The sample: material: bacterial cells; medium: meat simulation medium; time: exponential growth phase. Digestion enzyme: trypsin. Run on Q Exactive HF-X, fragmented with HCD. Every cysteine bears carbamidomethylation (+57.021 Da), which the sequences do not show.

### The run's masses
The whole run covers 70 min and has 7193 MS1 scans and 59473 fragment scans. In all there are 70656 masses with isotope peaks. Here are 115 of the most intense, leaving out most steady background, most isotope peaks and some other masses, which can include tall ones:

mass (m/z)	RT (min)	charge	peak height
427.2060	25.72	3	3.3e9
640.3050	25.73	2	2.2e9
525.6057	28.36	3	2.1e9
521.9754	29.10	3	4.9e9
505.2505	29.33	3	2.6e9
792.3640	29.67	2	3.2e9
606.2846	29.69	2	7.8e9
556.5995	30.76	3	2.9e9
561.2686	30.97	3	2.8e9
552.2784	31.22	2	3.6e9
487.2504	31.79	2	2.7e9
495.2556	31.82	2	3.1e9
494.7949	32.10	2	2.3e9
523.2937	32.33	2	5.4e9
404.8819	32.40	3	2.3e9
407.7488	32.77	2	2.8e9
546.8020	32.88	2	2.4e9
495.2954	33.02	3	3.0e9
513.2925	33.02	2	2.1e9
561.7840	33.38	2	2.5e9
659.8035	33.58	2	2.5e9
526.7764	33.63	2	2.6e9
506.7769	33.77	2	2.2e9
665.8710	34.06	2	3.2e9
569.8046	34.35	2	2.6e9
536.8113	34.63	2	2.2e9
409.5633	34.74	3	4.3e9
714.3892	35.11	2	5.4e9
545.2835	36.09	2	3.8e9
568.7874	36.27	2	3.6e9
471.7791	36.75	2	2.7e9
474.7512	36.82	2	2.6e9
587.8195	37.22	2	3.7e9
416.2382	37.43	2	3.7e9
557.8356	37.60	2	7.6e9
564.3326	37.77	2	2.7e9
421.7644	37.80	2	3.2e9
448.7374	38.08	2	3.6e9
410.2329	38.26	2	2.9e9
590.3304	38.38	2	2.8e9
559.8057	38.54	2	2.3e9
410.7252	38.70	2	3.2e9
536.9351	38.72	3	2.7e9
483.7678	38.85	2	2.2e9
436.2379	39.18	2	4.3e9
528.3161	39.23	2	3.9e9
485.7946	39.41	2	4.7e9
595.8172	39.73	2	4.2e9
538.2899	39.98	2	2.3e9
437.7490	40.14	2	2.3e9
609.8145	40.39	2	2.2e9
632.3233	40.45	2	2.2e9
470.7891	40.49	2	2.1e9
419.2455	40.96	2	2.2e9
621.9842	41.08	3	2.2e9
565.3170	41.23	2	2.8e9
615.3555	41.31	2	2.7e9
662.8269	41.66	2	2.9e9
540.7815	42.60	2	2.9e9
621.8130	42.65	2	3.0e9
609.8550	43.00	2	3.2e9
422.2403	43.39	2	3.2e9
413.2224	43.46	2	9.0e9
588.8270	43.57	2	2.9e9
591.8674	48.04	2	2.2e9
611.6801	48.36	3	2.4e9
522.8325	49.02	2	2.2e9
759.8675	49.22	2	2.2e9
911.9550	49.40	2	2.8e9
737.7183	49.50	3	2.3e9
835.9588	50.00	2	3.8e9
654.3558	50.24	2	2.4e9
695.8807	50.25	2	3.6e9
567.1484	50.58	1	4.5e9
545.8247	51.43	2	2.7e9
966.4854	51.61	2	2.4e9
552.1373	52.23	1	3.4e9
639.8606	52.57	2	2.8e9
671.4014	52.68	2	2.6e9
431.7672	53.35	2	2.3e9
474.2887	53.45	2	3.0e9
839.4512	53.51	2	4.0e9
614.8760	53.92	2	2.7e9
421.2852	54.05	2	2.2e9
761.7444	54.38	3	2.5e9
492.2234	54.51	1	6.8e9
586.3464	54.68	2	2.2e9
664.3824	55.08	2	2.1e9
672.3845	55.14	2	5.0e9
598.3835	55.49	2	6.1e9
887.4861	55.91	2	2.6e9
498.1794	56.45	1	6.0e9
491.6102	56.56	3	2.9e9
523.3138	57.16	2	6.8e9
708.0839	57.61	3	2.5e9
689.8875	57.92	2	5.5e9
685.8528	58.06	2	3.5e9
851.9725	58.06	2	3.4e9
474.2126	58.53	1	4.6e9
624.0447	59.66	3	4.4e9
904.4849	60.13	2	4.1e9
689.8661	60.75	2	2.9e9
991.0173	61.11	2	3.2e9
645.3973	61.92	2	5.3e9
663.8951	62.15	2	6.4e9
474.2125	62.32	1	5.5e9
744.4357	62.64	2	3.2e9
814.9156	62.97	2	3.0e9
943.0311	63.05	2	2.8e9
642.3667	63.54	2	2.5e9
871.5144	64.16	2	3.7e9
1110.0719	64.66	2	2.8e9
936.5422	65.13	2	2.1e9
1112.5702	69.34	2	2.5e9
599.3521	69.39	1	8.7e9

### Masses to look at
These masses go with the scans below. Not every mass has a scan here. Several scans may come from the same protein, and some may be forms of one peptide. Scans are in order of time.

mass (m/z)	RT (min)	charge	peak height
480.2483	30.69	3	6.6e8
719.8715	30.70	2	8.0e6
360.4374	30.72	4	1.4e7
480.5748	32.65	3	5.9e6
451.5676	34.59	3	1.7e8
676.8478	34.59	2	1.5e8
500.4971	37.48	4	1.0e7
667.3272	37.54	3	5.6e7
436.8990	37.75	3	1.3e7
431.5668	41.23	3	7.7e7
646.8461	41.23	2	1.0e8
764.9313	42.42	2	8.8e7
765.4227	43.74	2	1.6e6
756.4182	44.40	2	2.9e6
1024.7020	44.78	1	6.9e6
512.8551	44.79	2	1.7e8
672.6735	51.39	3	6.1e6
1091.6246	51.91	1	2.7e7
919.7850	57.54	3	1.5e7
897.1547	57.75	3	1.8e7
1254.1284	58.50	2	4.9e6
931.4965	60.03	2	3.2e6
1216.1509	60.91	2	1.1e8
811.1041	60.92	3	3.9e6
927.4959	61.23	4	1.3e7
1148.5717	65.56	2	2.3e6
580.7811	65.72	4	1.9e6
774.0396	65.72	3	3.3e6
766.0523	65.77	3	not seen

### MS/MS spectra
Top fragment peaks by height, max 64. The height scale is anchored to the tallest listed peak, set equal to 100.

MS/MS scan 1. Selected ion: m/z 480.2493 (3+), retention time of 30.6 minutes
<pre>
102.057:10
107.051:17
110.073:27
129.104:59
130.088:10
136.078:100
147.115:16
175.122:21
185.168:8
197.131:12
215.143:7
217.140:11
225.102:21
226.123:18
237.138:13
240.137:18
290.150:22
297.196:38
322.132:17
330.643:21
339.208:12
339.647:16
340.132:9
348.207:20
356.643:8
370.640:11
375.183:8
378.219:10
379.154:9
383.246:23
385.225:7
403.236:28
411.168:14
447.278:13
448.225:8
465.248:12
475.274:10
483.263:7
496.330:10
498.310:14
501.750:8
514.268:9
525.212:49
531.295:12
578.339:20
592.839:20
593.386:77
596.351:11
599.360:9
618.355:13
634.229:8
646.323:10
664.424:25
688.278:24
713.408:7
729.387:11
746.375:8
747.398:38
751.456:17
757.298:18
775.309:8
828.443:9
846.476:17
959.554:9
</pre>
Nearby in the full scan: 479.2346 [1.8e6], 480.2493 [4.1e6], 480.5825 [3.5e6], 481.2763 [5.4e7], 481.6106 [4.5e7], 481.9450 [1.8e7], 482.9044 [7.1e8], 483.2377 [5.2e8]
Annotated peaks: {"y1 +K": 147.115, "y3 +HV": 383.246, "y4 +L": 496.330, "y5 +P": 593.386, "y5(2+)": 297.196, "y6 +A": 664.424, "y7 +S": 751.456, "b2 +SH": 225.102, "b3 +D": 340.132, "b4 +A": 411.168, "b5 +N": 525.212, "b6 +Y": 688.278, "b7 +S": 775.309, "y1-H2O": 129.104, "y1-NH3": 130.088, "b7-H2O": 757.298, "b7-H2O(2+)": 379.154, "internal HV": 237.138, "internal PLH": 348.207, "internal PLHV": 447.278, "immonium H": 110.073, "immonium Y": 136.078}
Ranking: {"SHDANYSAPLHVK": "99%"}
Protein: DNA-directed RNA polymerase subunit beta (rpoB, A0AAW8RC42)

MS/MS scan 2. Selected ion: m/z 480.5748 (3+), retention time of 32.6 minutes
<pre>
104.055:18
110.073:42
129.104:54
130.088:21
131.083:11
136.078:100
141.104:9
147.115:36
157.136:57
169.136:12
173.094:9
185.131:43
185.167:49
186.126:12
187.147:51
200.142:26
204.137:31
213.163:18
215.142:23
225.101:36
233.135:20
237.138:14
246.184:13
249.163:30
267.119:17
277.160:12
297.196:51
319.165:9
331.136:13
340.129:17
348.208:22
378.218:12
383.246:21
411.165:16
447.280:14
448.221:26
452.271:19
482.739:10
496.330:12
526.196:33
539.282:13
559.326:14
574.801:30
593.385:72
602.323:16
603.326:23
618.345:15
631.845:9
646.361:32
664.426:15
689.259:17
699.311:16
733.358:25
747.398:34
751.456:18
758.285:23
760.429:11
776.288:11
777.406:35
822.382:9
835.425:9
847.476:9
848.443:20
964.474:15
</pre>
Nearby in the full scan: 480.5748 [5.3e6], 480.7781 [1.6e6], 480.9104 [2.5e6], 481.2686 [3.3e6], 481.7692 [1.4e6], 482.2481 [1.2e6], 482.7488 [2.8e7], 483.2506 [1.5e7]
Relative to scan 1, the neutral mass is about 0.98 Da heavier. Shared peaks include scan 1's b4, y1, y3, y4, y5, y5(2+), y6 and y7. Moved by the same mass: scan 1's b5 to 526.196, b6 to 689.259, b7 to 776.288.
Annotated peaks: {"y1 +K": 147.115, "y2 +V": 246.184, "y3 +H": 383.246, "y4 +L": 496.330, "y5 +P": 593.385, "y5(2+)": 297.196, "y6 +A": 664.426, "y7 +S": 751.456, "b2 +SH": 225.101, "b3 +D": 340.129, "b4 +A": 411.165, "b5 +N[Deamidated]": 526.196, "b6 +Y": 689.259, "b7 +S": 776.288, "y1-H2O": 129.104, "y1-NH3": 130.088, "b7-H2O": 758.285, "internal PLH": 348.208, "internal PLHV": 447.280, "immonium H": 110.073, "immonium Y": 136.078}
Ranking: {"SHDAN[Deamidated]YSAPLHVK": "99%"}
Protein: DNA-directed RNA polymerase subunit beta (rpoB, A0AAW8RC42)

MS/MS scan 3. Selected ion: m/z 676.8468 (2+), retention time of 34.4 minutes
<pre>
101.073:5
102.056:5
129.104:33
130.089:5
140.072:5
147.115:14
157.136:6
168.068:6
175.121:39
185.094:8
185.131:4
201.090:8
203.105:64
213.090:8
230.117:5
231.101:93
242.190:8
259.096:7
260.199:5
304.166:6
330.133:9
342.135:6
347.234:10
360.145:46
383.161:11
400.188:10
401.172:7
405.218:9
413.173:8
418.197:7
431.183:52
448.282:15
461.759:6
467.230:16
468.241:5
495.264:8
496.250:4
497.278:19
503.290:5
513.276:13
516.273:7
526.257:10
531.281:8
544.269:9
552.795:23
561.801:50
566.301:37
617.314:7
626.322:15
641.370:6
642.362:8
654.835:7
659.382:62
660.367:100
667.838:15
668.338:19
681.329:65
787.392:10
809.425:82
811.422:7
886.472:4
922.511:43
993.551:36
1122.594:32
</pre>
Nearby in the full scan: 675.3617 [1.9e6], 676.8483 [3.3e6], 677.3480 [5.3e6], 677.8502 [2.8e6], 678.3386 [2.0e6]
Annotated peaks: {"y1 +R": 175.121, "y2 +E": 304.166, "y3 +Y": 467.230, "y4 +V": 566.301, "y5 +D": 681.329, "y6 +K": 809.425, "y6(2+)": 405.218, "y7 +L": 922.511, "y7(2+)": 461.759, "y8 +A": 993.551, "y8(2+)": 497.278, "y9 +E": 1122.594, "y9(2+)": 561.801, "y10(2+) +E": 626.322, "b2 +TE": 231.101, "b3 +E": 360.145, "b4 +A": 431.183, "b5 +L": 544.269, "b7 +KD": 787.392, "y9-H2O(2+)": 552.795, "y10-H2O(2+)": 617.314, "b2-H2O": 213.090, "b3-H2O": 342.135, "b4-H2O": 413.173, "b5-H2O": 526.257, "a2": 203.105, "a5": 516.273, "p-H2O(2+)": 667.838, "p-NH3(2+)": 668.338, "internal AL-CO": 157.136, "internal AL": 185.131, "internal EA": 201.090, "internal LK": 242.190, "internal EE": 259.096, "internal EEA": 330.133, "immonium E": 102.056}
Ranking: {"TEEALKDVYER": "99%"}
Protein: DNA-directed RNA polymerase subunit beta (rpoB, A0AAW8RC42)

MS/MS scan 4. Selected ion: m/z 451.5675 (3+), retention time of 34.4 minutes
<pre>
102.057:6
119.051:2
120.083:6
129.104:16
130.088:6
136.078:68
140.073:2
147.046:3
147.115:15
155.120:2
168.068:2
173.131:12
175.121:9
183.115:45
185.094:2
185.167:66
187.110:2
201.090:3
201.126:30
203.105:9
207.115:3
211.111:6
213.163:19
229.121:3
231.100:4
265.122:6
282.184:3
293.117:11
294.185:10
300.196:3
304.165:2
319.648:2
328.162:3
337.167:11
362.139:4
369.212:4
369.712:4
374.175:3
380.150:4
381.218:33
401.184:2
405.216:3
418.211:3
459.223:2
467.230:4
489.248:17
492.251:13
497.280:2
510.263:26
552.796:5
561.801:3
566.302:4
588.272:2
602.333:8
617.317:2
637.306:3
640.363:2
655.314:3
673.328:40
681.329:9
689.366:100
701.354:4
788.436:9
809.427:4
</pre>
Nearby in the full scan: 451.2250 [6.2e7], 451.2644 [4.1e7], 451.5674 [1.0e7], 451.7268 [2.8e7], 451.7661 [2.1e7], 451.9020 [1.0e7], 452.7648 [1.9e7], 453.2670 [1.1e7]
The same neutral mass as scan 3, at another charge and at about the same time. The peaks in common include scan 3's y2, y3, y4, y5, y6, y6(2+), y8(2+) and y9(2+).
Annotated peaks: {"y1 +R": 175.121, "y2 +E": 304.165, "y3 +Y": 467.230, "y4 +V": 566.302, "y5 +D": 681.329, "y6 +K": 809.427, "y6(2+)": 405.216, "y8(2+) +AL": 497.280, "y9(2+) +E": 561.801, "b2 +TE": 231.100, "y9-H2O(2+)": 552.796, "y10-H2O(2+)": 617.317, "a2": 203.105, "immonium E": 102.057, "immonium Y": 136.078}
Ranking: {"TEEALKDVYER": "99%"}
Protein: DNA-directed RNA polymerase subunit beta (rpoB, A0AAW8RC42)

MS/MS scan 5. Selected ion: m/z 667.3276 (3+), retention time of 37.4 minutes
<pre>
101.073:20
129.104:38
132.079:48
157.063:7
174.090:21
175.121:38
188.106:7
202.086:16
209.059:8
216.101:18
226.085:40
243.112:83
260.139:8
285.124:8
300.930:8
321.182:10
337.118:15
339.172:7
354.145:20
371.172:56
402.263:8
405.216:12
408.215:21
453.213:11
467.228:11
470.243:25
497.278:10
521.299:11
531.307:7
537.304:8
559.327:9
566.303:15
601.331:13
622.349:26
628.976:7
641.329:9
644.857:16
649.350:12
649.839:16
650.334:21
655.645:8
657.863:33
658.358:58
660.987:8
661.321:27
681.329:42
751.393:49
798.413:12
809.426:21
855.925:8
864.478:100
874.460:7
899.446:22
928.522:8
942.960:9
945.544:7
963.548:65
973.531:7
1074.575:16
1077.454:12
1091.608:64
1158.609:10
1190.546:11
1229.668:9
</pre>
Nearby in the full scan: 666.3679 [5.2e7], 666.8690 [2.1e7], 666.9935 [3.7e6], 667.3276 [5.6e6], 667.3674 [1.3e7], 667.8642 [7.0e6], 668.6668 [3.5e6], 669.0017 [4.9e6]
Annotated peaks: {"y1 +R": 175.121, "y3 +YE": 467.228, "y4 +V": 566.303, "y5 +D": 681.329, "y6 +K": 809.426, "y6(2+)": 405.216, "y8(2+) +AL": 497.278, "y13(2+)": 798.413, "y14(2+) +D": 855.925, "y15(2+) +S": 899.446, "y16(2+) +S": 942.960, "y16(3+)": 628.976, "b2 +NS": 202.086, "b10": 1077.454, "b11 +L": 1190.546, "a2": 174.090, "p-H2O(3+)": 660.987, "p-NH3(3+)": 661.321}
Ranking: {"NSSDSRTEEALKDVYER picked at isotope +1": "99%"}
Protein: DNA-directed RNA polymerase subunit beta (rpoB, A0AAW8RC42)

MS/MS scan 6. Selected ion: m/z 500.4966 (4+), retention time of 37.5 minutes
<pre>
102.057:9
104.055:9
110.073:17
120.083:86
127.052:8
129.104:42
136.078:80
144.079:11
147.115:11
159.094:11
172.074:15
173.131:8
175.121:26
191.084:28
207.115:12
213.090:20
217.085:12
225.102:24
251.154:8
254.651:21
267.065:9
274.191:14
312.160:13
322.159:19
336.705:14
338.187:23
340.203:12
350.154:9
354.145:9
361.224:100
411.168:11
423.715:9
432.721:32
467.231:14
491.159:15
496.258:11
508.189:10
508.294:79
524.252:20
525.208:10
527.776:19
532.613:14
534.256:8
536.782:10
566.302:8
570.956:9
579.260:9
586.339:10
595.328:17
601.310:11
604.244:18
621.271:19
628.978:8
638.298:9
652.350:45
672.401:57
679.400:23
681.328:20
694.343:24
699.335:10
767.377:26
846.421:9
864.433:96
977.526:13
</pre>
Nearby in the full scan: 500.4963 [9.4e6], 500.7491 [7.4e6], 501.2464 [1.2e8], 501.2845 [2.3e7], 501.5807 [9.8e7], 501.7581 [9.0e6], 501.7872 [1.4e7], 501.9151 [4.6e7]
Relative to scan 4, this peptide measures about 646.28 Da heavier. Recurring here: that scan's y1, y3, y4 and y5.
Annotated peaks: {"y1 +R": 175.121, "y3 +YE": 467.231, "y4 +V": 566.302, "y5 +D": 681.328, "y13(3+)": 532.613, "y14(3+) +D": 570.956, "y16(3+) +SS": 628.978, "immonium E": 102.057, "immonium Y": 136.078}
Ranking: {"NSSDSRTEEALKDVYER": "80%", "other": "20%"}
Protein: DNA-directed RNA polymerase subunit beta (rpoB, A0AAW8RC42), if the peptide is right
Likely interfering peptide: NGESHLPDGSFSVR (3+, m/z 501.25): b2 172.074, y2 274.191, y3 361.224, y4 508.294, y5 595.328, b6 638.298, y6 652.350, y7 767.377, y8 864.433

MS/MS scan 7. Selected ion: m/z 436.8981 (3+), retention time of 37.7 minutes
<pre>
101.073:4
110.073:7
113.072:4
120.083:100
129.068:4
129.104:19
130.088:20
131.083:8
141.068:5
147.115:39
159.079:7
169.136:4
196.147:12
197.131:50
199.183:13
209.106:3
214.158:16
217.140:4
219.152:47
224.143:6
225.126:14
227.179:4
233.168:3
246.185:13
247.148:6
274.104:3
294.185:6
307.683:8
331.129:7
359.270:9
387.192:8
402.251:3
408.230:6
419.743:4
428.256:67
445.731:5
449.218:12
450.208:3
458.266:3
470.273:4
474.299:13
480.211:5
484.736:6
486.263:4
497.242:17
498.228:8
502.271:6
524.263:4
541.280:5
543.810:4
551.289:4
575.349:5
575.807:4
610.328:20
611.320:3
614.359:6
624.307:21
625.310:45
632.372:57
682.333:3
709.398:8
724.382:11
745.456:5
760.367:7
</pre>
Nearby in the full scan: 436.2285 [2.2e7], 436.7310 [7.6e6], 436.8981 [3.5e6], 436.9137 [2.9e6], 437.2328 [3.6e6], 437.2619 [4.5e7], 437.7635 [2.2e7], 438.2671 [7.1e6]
Annotated peaks: {"y1 +K": 147.115, "y7(2+)": 445.731, "y8(2+) +L": 502.271, "y9(2+) +F": 575.807, "b2 +GT": 159.079, "y1-H2O": 129.104, "y1-NH3": 130.088, "y4-CH4SO": 458.266, "y8-CH4SO(2+)": 470.273, "y9-CH4SO(2+)": 543.810, "b2-H2O": 141.068, "a2": 131.083, "immonium F": 120.083}
Ranking: {"GTFLDRPM[Oxidation]IDK": "98%"}
Protein: DNA-directed RNA polymerase subunit beta (rpoB, A0AAW8RC42)
Likely interfering peptide: QLGTDLVK (2+, m/z 437.26): y2 246.185, y3 359.270, y4 474.299, y5 575.349, y6 632.372, y7 745.456

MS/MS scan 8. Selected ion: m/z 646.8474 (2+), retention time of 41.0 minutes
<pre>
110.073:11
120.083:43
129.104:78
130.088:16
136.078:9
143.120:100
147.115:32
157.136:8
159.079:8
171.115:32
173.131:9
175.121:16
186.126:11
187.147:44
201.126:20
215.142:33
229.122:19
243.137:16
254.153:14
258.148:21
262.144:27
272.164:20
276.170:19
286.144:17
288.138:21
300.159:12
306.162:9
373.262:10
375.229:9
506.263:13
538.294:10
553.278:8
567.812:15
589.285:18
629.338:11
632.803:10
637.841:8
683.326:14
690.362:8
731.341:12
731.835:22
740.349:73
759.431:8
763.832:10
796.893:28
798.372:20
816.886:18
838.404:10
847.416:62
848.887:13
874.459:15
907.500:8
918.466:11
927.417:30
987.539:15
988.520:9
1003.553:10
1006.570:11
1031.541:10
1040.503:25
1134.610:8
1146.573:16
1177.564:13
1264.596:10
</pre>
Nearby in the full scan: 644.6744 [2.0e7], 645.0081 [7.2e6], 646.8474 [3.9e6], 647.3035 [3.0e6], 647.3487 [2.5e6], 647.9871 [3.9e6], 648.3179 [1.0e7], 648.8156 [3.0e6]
Compared with scan 7, this peptide measures about 15.99 Da lighter. Shared peaks include that scan's b2 and y1. Moved by the same mass, divided by the ion's charge: that scan's y9(2+) to 567.812.
Annotated peaks: {"y1 +K": 147.115, "y2 +D": 262.144, "y3 +I": 375.229, "y4 +M": 506.263, "y6 +RP": 759.431, "y7 +D": 874.459, "y8 +L": 987.539, "y9 +F": 1134.610, "y9(2+)": 567.812, "b2 +GT": 159.079, "b6": 690.362, "b8 +PM": 918.466, "b9 +I": 1031.541, "b10 +D": 1146.573, "y1-H2O": 129.104, "y1-NH3": 130.088, "b3-H2O": 288.138, "a9": 1003.553, "p-H2O(2+)": 637.841, "immonium F": 120.083}
Ranking: {"GTFLDRPMIDK": "99%"}
Protein: DNA-directed RNA polymerase subunit beta (rpoB, A0AAW8RC42)

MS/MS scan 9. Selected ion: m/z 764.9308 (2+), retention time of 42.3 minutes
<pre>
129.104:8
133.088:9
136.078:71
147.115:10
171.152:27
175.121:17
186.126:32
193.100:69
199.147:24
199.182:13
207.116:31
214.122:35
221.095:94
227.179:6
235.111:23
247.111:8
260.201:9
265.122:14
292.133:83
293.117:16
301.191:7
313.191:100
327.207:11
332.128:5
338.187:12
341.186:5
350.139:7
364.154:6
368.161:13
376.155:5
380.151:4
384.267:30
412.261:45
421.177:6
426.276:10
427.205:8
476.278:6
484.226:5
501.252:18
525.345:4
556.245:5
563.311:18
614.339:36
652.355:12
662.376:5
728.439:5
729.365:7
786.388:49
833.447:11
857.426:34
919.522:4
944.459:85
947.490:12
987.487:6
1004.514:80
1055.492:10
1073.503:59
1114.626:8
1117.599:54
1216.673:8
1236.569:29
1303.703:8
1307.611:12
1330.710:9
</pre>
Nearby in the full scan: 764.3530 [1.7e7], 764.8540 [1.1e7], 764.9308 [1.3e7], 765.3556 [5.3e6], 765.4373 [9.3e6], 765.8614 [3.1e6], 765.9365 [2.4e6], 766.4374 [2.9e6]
Annotated peaks: {"y1 +K": 147.115, "y2 +I": 260.201, "y4 +TD": 476.278, "y5 +S": 563.311, "y6 +V": 662.376, "y8 +GN": 833.447, "y9 +N": 947.490, "y10 +G": 1004.514, "y11 +I": 1117.599, "y12 +V": 1216.673, "y13 +N": 1330.710, "b2 +VV": 199.147, "b3 +N": 313.191, "b4 +V": 412.261, "b5 +I": 525.345, "y1-H2O": 129.104, "y10-NH3": 987.487, "a2": 171.152, "a4": 384.267, "internal NVI": 327.207, "internal VNVI": 426.276}
Ranking: {"VVNVIGNGNVSTDIK": "99%"}
Protein: DNA-directed RNA polymerase subunit beta (rpoB, A0AAW8RC42)
Likely interfering peptide: GYAYESAGDIYYR (2+, m/z 764.35): y1 175.121, b2 221.095, b3 292.133, y2 338.187, y3 501.252, y4 614.339, y5 729.365, y6 786.388, y7 857.426, y8 944.459, y9 1073.503, y10 1236.569, y11 1307.611

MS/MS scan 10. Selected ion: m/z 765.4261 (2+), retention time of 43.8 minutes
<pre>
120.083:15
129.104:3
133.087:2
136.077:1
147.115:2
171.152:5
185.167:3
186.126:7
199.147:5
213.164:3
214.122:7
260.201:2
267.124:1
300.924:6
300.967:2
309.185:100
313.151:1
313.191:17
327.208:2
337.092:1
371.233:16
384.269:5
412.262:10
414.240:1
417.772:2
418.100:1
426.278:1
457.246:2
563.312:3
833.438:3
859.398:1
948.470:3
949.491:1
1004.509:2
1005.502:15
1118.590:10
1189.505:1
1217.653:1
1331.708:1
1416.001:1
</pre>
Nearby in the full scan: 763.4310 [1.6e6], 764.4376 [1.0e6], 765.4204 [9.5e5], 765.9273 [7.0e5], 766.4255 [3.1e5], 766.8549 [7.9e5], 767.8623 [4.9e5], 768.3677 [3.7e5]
Relative to scan 9, this peptide measures about 0.99 Da heavier. Shared peaks include that scan's b2, b3, b4, y1, y2 and y5. Moved by the same mass: that scan's y9 to 948.470, y10 to 1005.502, y11 to 1118.590, y12 to 1217.653, y13 to 1331.708.
Annotated peaks: {"y1 +K": 147.115, "y2 +I": 260.201, "y5 +STD": 563.312, "y9": 948.470, "y10 +G": 1005.502, "y11 +I": 1118.590, "y12 +V": 1217.653, "y13 +N": 1331.708, "b2 +VV": 199.147, "b3 +N": 313.191, "b4 +V": 412.262, "y1-H2O": 129.104, "a2": 171.152, "a4": 384.269, "internal NVI": 327.208, "internal VNVI": 426.278}
Ranking: {"VVNVIGN[Deamidated]GNVSTDIK": "95%"}
Protein: DNA-directed RNA polymerase subunit beta (rpoB, A0AAW8RC42)

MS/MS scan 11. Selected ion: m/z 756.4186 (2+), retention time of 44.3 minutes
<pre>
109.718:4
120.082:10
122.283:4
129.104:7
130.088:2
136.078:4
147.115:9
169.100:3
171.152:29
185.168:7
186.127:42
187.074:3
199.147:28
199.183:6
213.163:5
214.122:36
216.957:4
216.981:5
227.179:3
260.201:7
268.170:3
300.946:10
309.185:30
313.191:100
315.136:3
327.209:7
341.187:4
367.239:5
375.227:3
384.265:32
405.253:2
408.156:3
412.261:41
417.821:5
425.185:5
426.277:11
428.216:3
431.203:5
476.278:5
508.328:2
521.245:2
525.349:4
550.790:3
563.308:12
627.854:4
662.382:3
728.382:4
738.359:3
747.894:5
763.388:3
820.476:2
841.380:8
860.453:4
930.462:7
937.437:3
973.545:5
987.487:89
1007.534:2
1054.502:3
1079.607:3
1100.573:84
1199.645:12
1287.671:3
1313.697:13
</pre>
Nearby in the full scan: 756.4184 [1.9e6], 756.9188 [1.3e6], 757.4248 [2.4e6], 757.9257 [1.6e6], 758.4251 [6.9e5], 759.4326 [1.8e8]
Annotated peaks: {"y1 +K": 147.115, "y2 +I": 260.201, "y3 +D": 375.227, "y4 +T": 476.278, "y5 +S": 563.308, "y6 +V": 662.382, "y9 +NGN[Ammonia-loss]": 930.462, "y10 +G": 987.487, "y11 +I": 1100.573, "y11(2+)": 550.790, "y12 +V": 1199.645, "y13 +N": 1313.697, "b2 +VV": 199.147, "b3 +N": 313.191, "b4 +V": 412.261, "b5 +I": 525.349, "y1-H2O": 129.104, "y1-NH3": 130.088, "a2": 171.152, "a4": 384.265, "internal VI-CO": 185.168, "internal VN-CO": 186.127, "internal VI": 213.163, "internal VN": 214.122, "internal NVI": 327.209, "internal VNVI": 426.277}
Ranking: {"VVNVIGNGN[Ammonia-loss]VSTDIK": "40%", "VVNVIGN[Ammonia-loss]GNVSTDIK": "35%", "other": "25%"}
Protein: DNA-directed RNA polymerase subunit beta (rpoB, A0AAW8RC42), if the peptide is right

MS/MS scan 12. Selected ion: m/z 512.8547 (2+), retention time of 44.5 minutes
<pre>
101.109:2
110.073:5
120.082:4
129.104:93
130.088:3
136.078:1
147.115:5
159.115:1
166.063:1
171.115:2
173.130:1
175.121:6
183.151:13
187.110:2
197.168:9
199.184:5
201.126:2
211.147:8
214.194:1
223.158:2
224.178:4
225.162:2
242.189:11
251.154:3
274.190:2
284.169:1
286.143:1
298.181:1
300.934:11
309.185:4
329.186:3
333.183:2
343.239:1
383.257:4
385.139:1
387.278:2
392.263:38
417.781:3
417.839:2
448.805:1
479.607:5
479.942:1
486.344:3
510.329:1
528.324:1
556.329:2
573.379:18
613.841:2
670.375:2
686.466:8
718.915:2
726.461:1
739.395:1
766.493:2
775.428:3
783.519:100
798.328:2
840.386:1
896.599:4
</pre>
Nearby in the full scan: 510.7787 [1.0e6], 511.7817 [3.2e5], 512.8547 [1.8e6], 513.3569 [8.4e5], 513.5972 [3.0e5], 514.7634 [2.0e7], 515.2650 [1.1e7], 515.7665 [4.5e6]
Annotated peaks: {"y1 +R": 175.121, "y2 +V": 274.190, "y3 +L": 387.278, "y4 +V": 486.344, "y5 +S": 573.379, "y6 +L": 686.466, "y7 +P": 783.519, "y7(2+)": 392.263, "y8 +I": 896.599, "y8(2+)": 448.805, "b2 +KI": 242.189, "y7-NH3": 766.493, "y7-H2O(2+)": 383.257, "b2-H2O": 224.178, "b2-NH3": 225.162, "a1": 101.109, "a2": 214.194, "internal SV-CO": 159.115, "internal LS-CO": 173.130, "internal IP-CO": 183.151, "internal SV": 187.110, "internal LS": 201.126, "internal IP": 211.147, "internal PLS": 298.181}
Ranking: {"KIPLSVLVR": "99%"}
Protein: DNA-directed RNA polymerase subunit beta (rpoB, A0AAW8RC42)

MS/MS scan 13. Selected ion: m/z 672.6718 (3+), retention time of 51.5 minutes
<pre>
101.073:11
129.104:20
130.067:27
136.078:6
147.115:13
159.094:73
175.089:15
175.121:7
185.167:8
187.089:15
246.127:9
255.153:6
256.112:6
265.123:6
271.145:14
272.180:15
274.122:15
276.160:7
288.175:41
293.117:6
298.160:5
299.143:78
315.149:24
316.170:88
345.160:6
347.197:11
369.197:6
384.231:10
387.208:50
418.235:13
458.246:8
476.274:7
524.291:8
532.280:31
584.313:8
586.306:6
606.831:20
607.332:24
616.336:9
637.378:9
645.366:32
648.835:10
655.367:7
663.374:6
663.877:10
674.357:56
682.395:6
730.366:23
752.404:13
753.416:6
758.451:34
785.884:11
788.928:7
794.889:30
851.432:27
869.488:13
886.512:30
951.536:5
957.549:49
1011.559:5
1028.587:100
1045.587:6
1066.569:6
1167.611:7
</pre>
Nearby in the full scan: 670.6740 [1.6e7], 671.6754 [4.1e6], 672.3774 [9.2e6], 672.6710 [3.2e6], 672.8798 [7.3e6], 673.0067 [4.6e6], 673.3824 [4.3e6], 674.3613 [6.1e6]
Annotated peaks: {"y1 +R": 175.121, "y4 +SYV": 524.291, "y5 +L": 637.378, "y6 +D": 752.404, "y8 +AK": 951.536, "y8(2+)": 476.274, "y9 +D": 1066.569, "y10 +T": 1167.611, "y10(2+)": 584.313, "y11(2+) +E": 648.835, "y12(2+) +Y": 730.366, "y13(2+) +E": 794.889, "y14(2+) +L": 851.432, "b3 +GAW": 315.149, "y13-H2O(2+)": 785.884, "a2": 101.073, "immonium Y": 136.078, "immonium W": 159.094}
Ranking: {"GAWLEYETDAKDLSYVR": "99%"}
Protein: DNA-directed RNA polymerase subunit beta (rpoB, A0AAW8RC42)

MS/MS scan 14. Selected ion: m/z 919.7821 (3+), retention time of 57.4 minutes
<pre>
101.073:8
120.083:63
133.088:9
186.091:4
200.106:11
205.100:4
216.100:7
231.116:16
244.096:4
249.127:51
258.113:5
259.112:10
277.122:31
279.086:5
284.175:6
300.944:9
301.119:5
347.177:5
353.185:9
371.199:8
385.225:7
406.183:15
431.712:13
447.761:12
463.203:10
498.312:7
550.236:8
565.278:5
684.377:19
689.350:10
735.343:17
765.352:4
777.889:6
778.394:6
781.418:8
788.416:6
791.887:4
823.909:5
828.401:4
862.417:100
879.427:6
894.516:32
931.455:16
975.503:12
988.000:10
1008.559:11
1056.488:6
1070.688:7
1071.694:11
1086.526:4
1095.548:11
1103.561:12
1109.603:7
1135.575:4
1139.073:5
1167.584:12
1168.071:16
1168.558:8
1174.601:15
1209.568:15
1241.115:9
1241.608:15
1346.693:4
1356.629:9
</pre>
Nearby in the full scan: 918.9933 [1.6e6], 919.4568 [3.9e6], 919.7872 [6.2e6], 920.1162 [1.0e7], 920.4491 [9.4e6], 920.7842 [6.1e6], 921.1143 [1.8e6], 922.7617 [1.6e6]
Annotated peaks: {"y2 +HK": 284.175, "y3 +T": 385.225, "y4 +L": 498.312, "y6 +GE": 684.377, "y8 +PL": 894.516, "y8(2+)": 447.761, "y9 +N": 1008.559, "y10 +T": 1109.603, "y14(2+)": 823.909, "y16(2+) +SQ": 931.455, "y17(2+) +L": 988.000, "y19(2+) +SQ": 1095.548, "y20(2+) +S": 1139.073, "y21(2+) +G": 1167.584, "y22(2+) +F": 1241.115, "b2 +EF": 277.122, "y15-NH3(2+)": 879.427, "y19-H2O(2+)": 1086.526, "y21-CH4SO(2+)": 1135.575, "b2-H2O": 259.112, "b3-H2O": 406.183, "b4-H2O": 463.203, "b5-H2O": 550.236, "a2": 249.127, "internal FG": 205.100, "internal SQ": 216.100, "internal DQ": 244.096, "immonium Q": 101.073, "immonium F": 120.083, "y22(2+) M+1": 1241.608}
Ranking: {"EFFGSSQLSQFM[Oxidation]DQTNPLGELTHK": "99%"}
Protein: DNA-directed RNA polymerase subunit beta (rpoB, A0AAW8RC42)

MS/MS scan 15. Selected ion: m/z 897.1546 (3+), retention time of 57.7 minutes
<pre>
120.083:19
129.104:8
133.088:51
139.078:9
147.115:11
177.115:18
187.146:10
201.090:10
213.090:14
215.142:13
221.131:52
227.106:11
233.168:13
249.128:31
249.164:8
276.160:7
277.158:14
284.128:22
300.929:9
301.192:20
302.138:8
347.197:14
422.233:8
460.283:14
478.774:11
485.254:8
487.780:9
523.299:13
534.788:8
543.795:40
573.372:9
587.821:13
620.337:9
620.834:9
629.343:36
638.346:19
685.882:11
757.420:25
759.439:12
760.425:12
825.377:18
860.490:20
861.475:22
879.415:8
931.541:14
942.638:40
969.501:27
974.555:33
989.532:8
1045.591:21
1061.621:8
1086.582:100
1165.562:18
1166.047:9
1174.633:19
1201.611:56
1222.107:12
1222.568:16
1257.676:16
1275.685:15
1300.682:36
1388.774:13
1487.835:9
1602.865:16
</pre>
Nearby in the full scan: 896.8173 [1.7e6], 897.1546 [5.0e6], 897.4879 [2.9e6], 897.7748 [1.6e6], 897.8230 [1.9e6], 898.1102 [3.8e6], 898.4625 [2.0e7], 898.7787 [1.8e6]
Annotated peaks: {"y1 +K": 147.115, "y2 +E": 276.160, "y3 +A": 347.197, "y4 +L": 460.283, "y5 +I": 573.372, "y7 +GE": 759.439, "y8 +T": 860.490, "y9 +E": 989.532, "y10 +P": 1086.582, "y10(2+)": 543.795, "y11 +D": 1201.611, "y12 +V": 1300.682, "b6": 760.425, "b7 +T": 861.475, "b8 +L": 974.555, "b8(2+)": 487.780, "b9 +A": 1045.591, "b9(2+)": 523.299, "b10 +E": 1174.633, "b10(2+)": 587.821, "b11 +T": 1275.685, "b11(2+)": 638.346, "b12 +L": 1388.774, "b13 +V": 1487.835, "b14 +D": 1602.865, "y1-H2O": 129.104, "y10-H2O(2+)": 534.788, "b7-H2O(2+)": 422.233, "b8-H2O(2+)": 478.774, "b11-H2O": 1257.676, "b11-H2O(2+)": 629.343, "b12-H2O(2+)": 685.882, "internal TL-CO": 187.146, "internal AE": 201.090, "internal DP": 213.090, "internal TL": 215.142, "internal PE": 227.106, "internal AET-H2O": 284.128, "internal AET": 302.138, "immonium F": 120.083}
Ranking: {"TRLFNQTLAETLVDPETGEILAEK picked at isotope +1": "99%"}
Protein: DNA-directed RNA polymerase subunit beta (rpoB, A0AAW8RC42)

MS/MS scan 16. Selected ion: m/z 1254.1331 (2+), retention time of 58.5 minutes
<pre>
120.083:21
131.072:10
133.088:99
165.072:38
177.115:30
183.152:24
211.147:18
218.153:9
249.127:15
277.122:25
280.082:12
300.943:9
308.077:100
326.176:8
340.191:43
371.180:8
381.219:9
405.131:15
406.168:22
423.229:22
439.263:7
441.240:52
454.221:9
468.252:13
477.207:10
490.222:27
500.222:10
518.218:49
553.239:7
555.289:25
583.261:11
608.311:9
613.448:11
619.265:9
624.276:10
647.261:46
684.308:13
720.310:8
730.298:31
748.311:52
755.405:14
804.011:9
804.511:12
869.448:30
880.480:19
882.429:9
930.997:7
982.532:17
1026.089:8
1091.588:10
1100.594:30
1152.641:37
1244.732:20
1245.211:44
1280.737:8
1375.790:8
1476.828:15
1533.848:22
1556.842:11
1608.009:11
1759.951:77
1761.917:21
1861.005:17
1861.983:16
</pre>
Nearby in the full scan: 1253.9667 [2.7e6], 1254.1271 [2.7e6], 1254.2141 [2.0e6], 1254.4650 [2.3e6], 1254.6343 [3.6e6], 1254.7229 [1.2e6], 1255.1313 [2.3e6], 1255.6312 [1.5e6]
Annotated peaks: {"y2 +AK": 218.153, "y3 +Y": 381.219, "y4 +S": 468.252, "y5 +S": 555.289, "y7 +SL": 755.405, "y8 +N": 869.448, "y9 +I": 982.532, "y11 +GL": 1152.641, "y14 +PNI": 1476.828, "y15 +G": 1533.848, "y17 +PE": 1759.951, "y17(2+)": 880.480, "y18 +T": 1861.005, "y18(2+)": 930.997, "y21(2+) +PIE": 1100.594, "b2 +M[Oxidation]C": 308.077, "b3 +P": 405.131, "b4 +I": 518.218, "b5 +E": 647.261, "b6 +T": 748.311, "y21-H2O(2+)": 1091.588, "b4-CH4SO": 454.221, "b5-CH4SO": 583.261, "b6-CH4SO": 684.308, "b6-H2O": 730.298, "a2": 280.082, "a4": 490.222, "a5": 619.265, "internal PI-CO": 183.152, "internal PI": 211.147, "internal PIE": 340.191, "internal CPI": 371.180, "internal PIET": 441.240, "internal CPIE": 500.222, "internal PEGPNI": 608.311}
Ranking: {"M[Oxidation]CPIETPEGPNIGLINSLSSYAK": "99%"}
Protein: DNA-directed RNA polymerase subunit beta (rpoB, A0AAW8RC42)

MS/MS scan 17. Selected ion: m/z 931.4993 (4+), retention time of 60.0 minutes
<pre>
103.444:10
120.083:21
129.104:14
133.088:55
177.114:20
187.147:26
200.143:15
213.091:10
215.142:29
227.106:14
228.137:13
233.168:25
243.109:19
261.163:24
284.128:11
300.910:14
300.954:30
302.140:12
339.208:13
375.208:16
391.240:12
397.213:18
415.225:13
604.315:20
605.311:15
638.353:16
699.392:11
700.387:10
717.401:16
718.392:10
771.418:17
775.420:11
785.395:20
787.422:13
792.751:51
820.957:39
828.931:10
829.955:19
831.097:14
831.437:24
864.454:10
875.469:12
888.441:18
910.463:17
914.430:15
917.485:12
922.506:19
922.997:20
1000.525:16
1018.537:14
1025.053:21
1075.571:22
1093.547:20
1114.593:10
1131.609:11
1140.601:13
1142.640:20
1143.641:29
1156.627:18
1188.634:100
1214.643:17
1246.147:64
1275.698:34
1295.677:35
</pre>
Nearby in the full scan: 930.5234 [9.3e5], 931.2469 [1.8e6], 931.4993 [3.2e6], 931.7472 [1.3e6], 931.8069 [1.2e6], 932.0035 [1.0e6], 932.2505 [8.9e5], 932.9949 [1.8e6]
Annotated peaks: {"y6": 775.420, "y15(2+)": 875.469, "y18(2+) +GEI": 1025.053, "y19(2+) +T": 1075.571, "y21(2+) +PE": 1188.634, "y21(3+)": 792.751, "y22(2+) +D": 1246.147, "y22(3+)": 831.097, "y23(2+) +V": 1295.677, "b2 +LF": 261.163, "b3 +N": 375.208, "b5 +QT": 604.315, "b6 +L": 717.401, "b8 +AE": 917.485, "b9 +T": 1018.537, "b10 +L": 1131.609, "y1-H2O": 129.104, "y16-H2O(2+)": 922.997, "y21-CH4SO(2+)": 1156.627, "b6-H2O": 699.392, "b6-NH3": 700.387, "b7-NH3": 771.418, "b9-H2O": 1000.525, "b10-NH3": 1114.593, "a2": 233.168, "internal AET-H2O": 284.128, "internal AET": 302.140, "internal TLAE": 415.225, "immonium F": 120.083, "y22(3+) M+1": 831.437}
Ranking: {"LFNQTLAETLVDPETGEILAEKGTFLDRPM[Oxidation]IDK picked at isotope +2": "90%"}
Protein: DNA-directed RNA polymerase subunit beta (rpoB, A0AAW8RC42)

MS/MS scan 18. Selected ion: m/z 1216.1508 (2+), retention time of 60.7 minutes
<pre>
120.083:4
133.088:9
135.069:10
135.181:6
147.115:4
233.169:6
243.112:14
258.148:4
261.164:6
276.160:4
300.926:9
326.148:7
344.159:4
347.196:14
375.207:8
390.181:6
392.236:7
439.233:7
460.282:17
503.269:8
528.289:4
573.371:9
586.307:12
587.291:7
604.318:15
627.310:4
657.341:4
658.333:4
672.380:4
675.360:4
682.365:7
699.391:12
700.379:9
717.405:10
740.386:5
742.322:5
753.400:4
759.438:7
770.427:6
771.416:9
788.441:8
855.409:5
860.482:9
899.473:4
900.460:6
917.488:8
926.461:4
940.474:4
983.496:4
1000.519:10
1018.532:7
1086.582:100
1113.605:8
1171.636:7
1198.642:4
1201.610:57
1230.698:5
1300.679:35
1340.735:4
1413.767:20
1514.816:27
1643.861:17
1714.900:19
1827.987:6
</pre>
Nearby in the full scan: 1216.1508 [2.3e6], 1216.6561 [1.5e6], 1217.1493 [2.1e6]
Annotated peaks: {"y1 +K": 147.115, "y2 +E": 276.160, "y3 +A": 347.196, "y4 +L": 460.282, "y5 +I": 573.371, "y7 +GE": 759.438, "y8 +T": 860.482, "y10 +PE": 1086.582, "y11 +D": 1201.610, "y12 +V": 1300.679, "y13 +L": 1413.767, "y14 +T": 1514.816, "y15 +E": 1643.861, "y16 +A": 1714.900, "y17 +L": 1827.987, "b2 +LF": 261.164, "b3 +N": 375.207, "b4 +Q": 503.269, "b5 +T": 604.318, "b6 +L": 717.405, "b7 +A": 788.441, "b8 +E": 917.488, "b9 +T": 1018.532, "b11 +LV": 1230.698, "y2-H2O": 258.148, "b5-H2O": 586.307, "b5-NH3": 587.291, "b6-H2O": 699.391, "b6-NH3": 700.379, "b7-H2O": 770.427, "b7-NH3": 771.416, "b8-H2O": 899.473, "b8-NH3": 900.460, "b9-H2O": 1000.519, "b10-H2O": 1113.605, "a2": 233.169, "internal NQ": 243.112, "internal NQT-H2O": 326.148, "internal NQT": 344.159, "internal FNQ": 390.181, "internal PETGEI": 627.310, "immonium F": 120.083}
Ranking: {"LFNQTLAETLVDPETGEILAEK": "99%"}
Protein: DNA-directed RNA polymerase subunit beta (rpoB, A0AAW8RC42)

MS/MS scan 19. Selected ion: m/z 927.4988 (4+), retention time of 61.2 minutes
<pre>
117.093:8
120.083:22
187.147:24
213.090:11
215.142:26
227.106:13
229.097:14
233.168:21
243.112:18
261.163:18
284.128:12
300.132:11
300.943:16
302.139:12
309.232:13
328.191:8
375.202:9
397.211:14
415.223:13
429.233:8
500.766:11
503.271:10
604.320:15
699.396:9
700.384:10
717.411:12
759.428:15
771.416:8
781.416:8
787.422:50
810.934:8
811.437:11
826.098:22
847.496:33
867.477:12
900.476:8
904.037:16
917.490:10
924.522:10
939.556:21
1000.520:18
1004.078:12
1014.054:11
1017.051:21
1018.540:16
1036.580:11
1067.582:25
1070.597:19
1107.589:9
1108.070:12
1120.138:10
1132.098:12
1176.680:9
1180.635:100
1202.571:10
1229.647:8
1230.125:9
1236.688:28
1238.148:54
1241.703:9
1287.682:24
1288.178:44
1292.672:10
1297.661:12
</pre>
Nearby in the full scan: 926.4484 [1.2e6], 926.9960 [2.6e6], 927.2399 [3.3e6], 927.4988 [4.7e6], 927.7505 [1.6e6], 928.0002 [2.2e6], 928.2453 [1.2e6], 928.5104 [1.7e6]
Annotated peaks: {"y6": 759.428, "y11": 1292.672, "y14(2+) +AEK": 810.934, "y15(2+) +L": 867.477, "y18(2+) +GEI": 1017.051, "y19(2+) +T": 1067.582, "y20(2+) +E": 1132.098, "y21(2+) +P": 1180.635, "y21(3+)": 787.422, "y22(2+) +D": 1238.148, "y23(2+) +V": 1287.682, "b2 +LF": 261.163, "b3 +N": 375.202, "b4 +Q": 503.271, "b5 +T": 604.320, "b6 +L": 717.411, "b8 +AE": 917.490, "b9 +T": 1018.540, "y22-NH3(2+)": 1229.647, "b6-H2O": 699.396, "b6-NH3": 700.384, "b7-NH3": 771.416, "b8-NH3": 900.476, "b9-H2O": 1000.520, "a2": 233.168, "internal TL-CO": 187.147, "internal DP": 213.090, "internal TL": 215.142, "internal PE": 227.106, "internal NQ": 243.112, "internal AET-H2O": 284.128, "internal AET": 302.139, "internal LVD": 328.191, "internal TLAE": 415.223, "immonium F": 120.083, "y14(2+) M+1": 811.437, "y23(2+) M+1": 1288.178}
Ranking: {"LFNQTLAETLVDPETGEILAEKGTFLDRPMIDK picked at isotope +2": "99%"}
Protein: DNA-directed RNA polymerase subunit beta (rpoB, A0AAW8RC42)

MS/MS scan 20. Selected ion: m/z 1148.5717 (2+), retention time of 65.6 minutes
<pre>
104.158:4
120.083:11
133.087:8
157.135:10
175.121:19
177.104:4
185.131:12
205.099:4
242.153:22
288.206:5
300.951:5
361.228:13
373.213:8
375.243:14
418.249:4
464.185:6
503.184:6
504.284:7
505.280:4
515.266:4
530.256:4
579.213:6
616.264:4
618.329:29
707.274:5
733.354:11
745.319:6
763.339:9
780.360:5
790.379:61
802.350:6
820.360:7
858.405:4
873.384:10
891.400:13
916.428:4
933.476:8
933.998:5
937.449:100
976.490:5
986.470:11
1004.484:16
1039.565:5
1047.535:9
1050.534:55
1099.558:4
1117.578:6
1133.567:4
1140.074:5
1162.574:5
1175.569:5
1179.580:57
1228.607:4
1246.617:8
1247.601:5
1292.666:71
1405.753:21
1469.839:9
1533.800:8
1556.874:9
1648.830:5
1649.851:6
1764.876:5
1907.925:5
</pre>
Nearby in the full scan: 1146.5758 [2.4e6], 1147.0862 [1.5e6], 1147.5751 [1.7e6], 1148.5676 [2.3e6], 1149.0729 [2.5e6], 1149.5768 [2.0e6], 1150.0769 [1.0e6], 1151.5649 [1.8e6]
Annotated peaks: {"y1 +R": 175.121, "y2 +L": 288.206, "y3 +S": 375.243, "y4 +E": 504.284, "y5 +N": 618.329, "y6 +D": 733.354, "y7 +G": 790.379, "y8 +F": 937.449, "y9 +I": 1050.534, "y10 +E": 1179.580, "y11 +L": 1292.666, "y12 +I": 1405.753, "y13 +Q": 1533.800, "y14 +D": 1648.830, "y17 +GSD": 1907.925, "b2 +AL": 185.131, "b3 +G": 242.153, "b8": 763.339, "b9 +Q": 891.400, "b10 +I": 1004.484, "b11 +L": 1117.578, "b12 +E": 1246.617, "b6-H2O": 515.266, "b8-H2O": 745.319, "b9-H2O": 873.384, "b10-H2O": 986.470, "b11-H2O": 1099.558, "b12-H2O": 1228.607, "a2": 157.135, "a10": 976.490, "internal GF-CO": 177.104, "internal GF": 205.099, "immonium F": 120.083}
Ranking: {"ALGFGSDDQILEIFGDNESLR": "99%"}
Protein: DNA-directed RNA polymerase subunit beta (rpoB, A0AAW8RC42)

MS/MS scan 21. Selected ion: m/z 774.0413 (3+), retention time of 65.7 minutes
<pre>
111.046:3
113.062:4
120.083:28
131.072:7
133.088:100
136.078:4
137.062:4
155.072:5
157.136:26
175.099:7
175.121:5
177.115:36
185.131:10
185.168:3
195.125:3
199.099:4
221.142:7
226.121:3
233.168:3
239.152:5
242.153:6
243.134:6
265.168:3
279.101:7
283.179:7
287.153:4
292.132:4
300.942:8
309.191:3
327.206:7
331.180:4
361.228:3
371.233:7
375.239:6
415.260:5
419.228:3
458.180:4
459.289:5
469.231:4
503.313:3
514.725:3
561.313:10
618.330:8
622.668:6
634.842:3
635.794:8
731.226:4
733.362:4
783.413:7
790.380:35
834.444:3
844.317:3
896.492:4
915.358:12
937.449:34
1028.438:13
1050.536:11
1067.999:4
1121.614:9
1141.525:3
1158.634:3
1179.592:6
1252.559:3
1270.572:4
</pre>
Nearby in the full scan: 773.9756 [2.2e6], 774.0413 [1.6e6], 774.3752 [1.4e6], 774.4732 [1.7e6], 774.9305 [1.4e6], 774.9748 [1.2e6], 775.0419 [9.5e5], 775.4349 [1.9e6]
Compared with scan 20, the neutral mass is about 23.97 Da heavier. The peaks in common include that scan's y1, y3, y5, y6, y7, y8, y9 and y10. Shifted by that mass: scan 20's b9 to 915.358, b10 to 1028.438, b12 to 1270.572.
Annotated peaks: {"y1 +R": 175.121, "y3 +SL": 375.239, "y5 +NE": 618.330, "y6 +D": 733.362, "y7 +G": 790.380, "y8 +F": 937.449, "y8(2+)": 469.231, "y9 +I": 1050.536, "y10 +E": 1179.592, "b2 +AL": 185.131, "b3 +G": 242.153, "b9": 915.358, "b10 +I": 1028.438, "b11 +L": 1141.525, "b12 +E": 1270.572, "b12-H2O": 1252.559, "a2": 157.136, "internal FGS": 292.132, "immonium F": 120.083}
Ranking: {"ALGFGSDDQILEIFGDNESLR with an aluminium ion in place of three protons (+23.958 Da); the site is not settled": "90%"}
Protein: DNA-directed RNA polymerase subunit beta (rpoB, A0AAW8RC42)

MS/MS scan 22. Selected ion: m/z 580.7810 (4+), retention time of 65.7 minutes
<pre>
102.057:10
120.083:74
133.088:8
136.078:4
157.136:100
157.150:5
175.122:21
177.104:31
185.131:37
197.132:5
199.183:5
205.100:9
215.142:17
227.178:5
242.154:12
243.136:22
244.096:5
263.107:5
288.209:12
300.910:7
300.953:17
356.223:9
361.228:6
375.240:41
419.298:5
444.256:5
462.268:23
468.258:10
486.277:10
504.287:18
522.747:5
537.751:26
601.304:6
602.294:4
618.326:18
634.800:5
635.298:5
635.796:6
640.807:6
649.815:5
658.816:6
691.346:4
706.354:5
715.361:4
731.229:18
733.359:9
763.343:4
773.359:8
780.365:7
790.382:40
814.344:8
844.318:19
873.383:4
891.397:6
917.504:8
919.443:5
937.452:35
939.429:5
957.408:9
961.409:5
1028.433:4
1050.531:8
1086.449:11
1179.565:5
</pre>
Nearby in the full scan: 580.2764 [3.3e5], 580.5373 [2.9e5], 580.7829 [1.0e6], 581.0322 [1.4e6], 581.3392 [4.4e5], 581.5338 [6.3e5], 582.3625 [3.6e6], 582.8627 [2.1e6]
Same neutral mass as scan 21, at another charge and at about the same time. A modification may sit on another residue here, which would move the fragments between the two sites. Shared peaks include scan 21's b3, y1, y3, y5, y6, y7, y8 and y9.
Annotated peaks: {"y1 +R": 175.122, "y2 +L": 288.209, "y3 +S": 375.240, "y4 +E": 504.287, "y5 +N": 618.326, "y6 +D": 733.359, "y7 +G": 790.382, "y8 +F": 937.452, "y9 +I": 1050.531, "y11(2+) +LE[Cation:Al]": 658.816, "y12(2+) +I": 715.361, "b2 +AL": 185.131, "b3 +G": 242.154, "b8": 763.343, "b9 +Q": 891.397, "y4-H2O": 486.277, "y5-NH3": 601.304, "y7-NH3": 773.359, "y8-H2O": 919.443, "y11-H2O(2+)": 649.815, "y12-H2O(2+)": 706.354, "b9-H2O": 873.383, "a2": 157.136, "internal GF-CO": 177.104, "internal IL-CO": 199.183, "internal GF": 205.100, "internal IL": 227.178, "internal DQ": 244.096, "immonium E": 102.057, "immonium F": 120.083}
Ranking: {"ALGFGSDDQILEIFGDNESLR + an aluminium ion in place of three protons (+23.958 Da) (site open)": "90%"}
Protein: DNA-directed RNA polymerase subunit beta (rpoB, A0AAW8RC42)

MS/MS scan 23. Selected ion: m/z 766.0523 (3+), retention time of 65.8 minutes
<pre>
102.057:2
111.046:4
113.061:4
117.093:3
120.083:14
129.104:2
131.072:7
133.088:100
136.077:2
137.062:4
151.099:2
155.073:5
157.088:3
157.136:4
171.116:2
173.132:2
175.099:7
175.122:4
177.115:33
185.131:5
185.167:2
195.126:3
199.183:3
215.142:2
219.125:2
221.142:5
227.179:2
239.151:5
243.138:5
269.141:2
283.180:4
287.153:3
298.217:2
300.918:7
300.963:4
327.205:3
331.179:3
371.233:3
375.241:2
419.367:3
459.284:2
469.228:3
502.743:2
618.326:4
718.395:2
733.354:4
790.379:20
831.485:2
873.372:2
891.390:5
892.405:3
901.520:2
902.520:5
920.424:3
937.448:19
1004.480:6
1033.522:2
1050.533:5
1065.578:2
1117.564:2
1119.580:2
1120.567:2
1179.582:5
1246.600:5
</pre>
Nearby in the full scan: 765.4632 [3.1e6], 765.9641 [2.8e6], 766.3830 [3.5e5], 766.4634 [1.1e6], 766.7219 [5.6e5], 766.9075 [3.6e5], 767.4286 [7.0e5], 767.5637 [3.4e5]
Same neutral mass as scan 20, at another charge and at about the same time. Shared peaks include that scan's y1, y3, y5, y6, y7, y8, y9 and y10.
Annotated peaks: {"y1 +R": 175.122, "y3 +SL": 375.241, "y5 +NE": 618.326, "y6 +D": 733.354, "y7 +G": 790.379, "y8 +F": 937.448, "y8(2+)": 469.228, "y9 +I": 1050.533, "y10 +E": 1179.582, "b2 +AL": 185.131, "b9": 891.390, "b10 +I": 1004.480, "b11 +L": 1117.564, "b12 +E": 1246.600, "y8-NH3": 920.424, "b9-H2O": 873.372, "a2": 157.136, "immonium E": 102.057, "immonium F": 120.083}
Ranking: {"ALGFGSDDQILEIFGDNESLR": "99%"}
Protein: DNA-directed RNA polymerase subunit beta (rpoB, A0AAW8RC42)

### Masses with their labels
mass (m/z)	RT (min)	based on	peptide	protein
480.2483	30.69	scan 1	SHDANYSAPLHVK	rpoB
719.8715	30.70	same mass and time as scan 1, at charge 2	SHDANYSAPLHVK	rpoB
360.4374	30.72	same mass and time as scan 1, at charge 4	SHDANYSAPLHVK	rpoB
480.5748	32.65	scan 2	SHDAN[Deamidated]YSAPLHVK	rpoB
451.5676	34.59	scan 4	TEEALKDVYER	rpoB
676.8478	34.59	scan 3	TEEALKDVYER	rpoB
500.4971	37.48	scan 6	NSSDSRTEEALKDVYER (uncertain)	rpoB, if the peptide is right
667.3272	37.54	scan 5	NSSDSRTEEALKDVYER picked at isotope +1	rpoB
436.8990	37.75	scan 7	GTFLDRPM[Oxidation]IDK	rpoB
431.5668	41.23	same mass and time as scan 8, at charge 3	GTFLDRPMIDK	rpoB
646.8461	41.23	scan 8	GTFLDRPMIDK	rpoB
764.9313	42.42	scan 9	VVNVIGNGNVSTDIK	rpoB
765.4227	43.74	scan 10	VVNVIGN[Deamidated]GNVSTDIK	rpoB
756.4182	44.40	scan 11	VVNVIGNGN[Ammonia-loss]VSTDIK (only a guess)	rpoB, if the peptide is right
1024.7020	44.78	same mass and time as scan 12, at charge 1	KIPLSVLVR	rpoB
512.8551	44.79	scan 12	KIPLSVLVR	rpoB
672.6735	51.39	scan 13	GAWLEYETDAKDLSYVR	rpoB
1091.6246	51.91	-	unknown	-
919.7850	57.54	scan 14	EFFGSSQLSQFM[Oxidation]DQTNPLGELTHK	rpoB
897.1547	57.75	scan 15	TRLFNQTLAETLVDPETGEILAEK picked at isotope +1	rpoB
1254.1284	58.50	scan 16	M[Oxidation]CPIETPEGPNIGLINSLSSYAK	rpoB
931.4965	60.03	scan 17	LFNQTLAETLVDPETGEILAEKGTFLDRPM[Oxidation]IDK picked at isotope +2	rpoB
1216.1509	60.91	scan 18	LFNQTLAETLVDPETGEILAEK	rpoB
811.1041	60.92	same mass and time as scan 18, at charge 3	LFNQTLAETLVDPETGEILAEK	rpoB
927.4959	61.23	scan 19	LFNQTLAETLVDPETGEILAEKGTFLDRPMIDK picked at isotope +2	rpoB
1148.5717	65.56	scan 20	ALGFGSDDQILEIFGDNESLR	rpoB
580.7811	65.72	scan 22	ALGFGSDDQILEIFGDNESLR with an aluminium ion in place of three protons (+23.958 Da) (unlocalised)	rpoB
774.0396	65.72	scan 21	ALGFGSDDQILEIFGDNESLR and an aluminium ion in place of three protons (+23.958 Da), position not fixed by the fragments	rpoB
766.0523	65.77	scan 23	ALGFGSDDQILEIFGDNESLR	rpoB

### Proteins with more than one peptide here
- Scans 1, 2, 3, 4, 5, 7, 8, 9, 10, 12, 13, 14, 15, 16, 17, 18, 19, 20, 21, 22 and 23: 13 peptides of DNA-directed RNA polymerase subunit beta (rpoB, A0AAW8RC42). These scans cover residues 86-98, 170-186, 192-221, 231-247, 291-325, 367-381, 467-490 and 521-543 of its 1194 residues. Scans 6 and 11 may belong here too.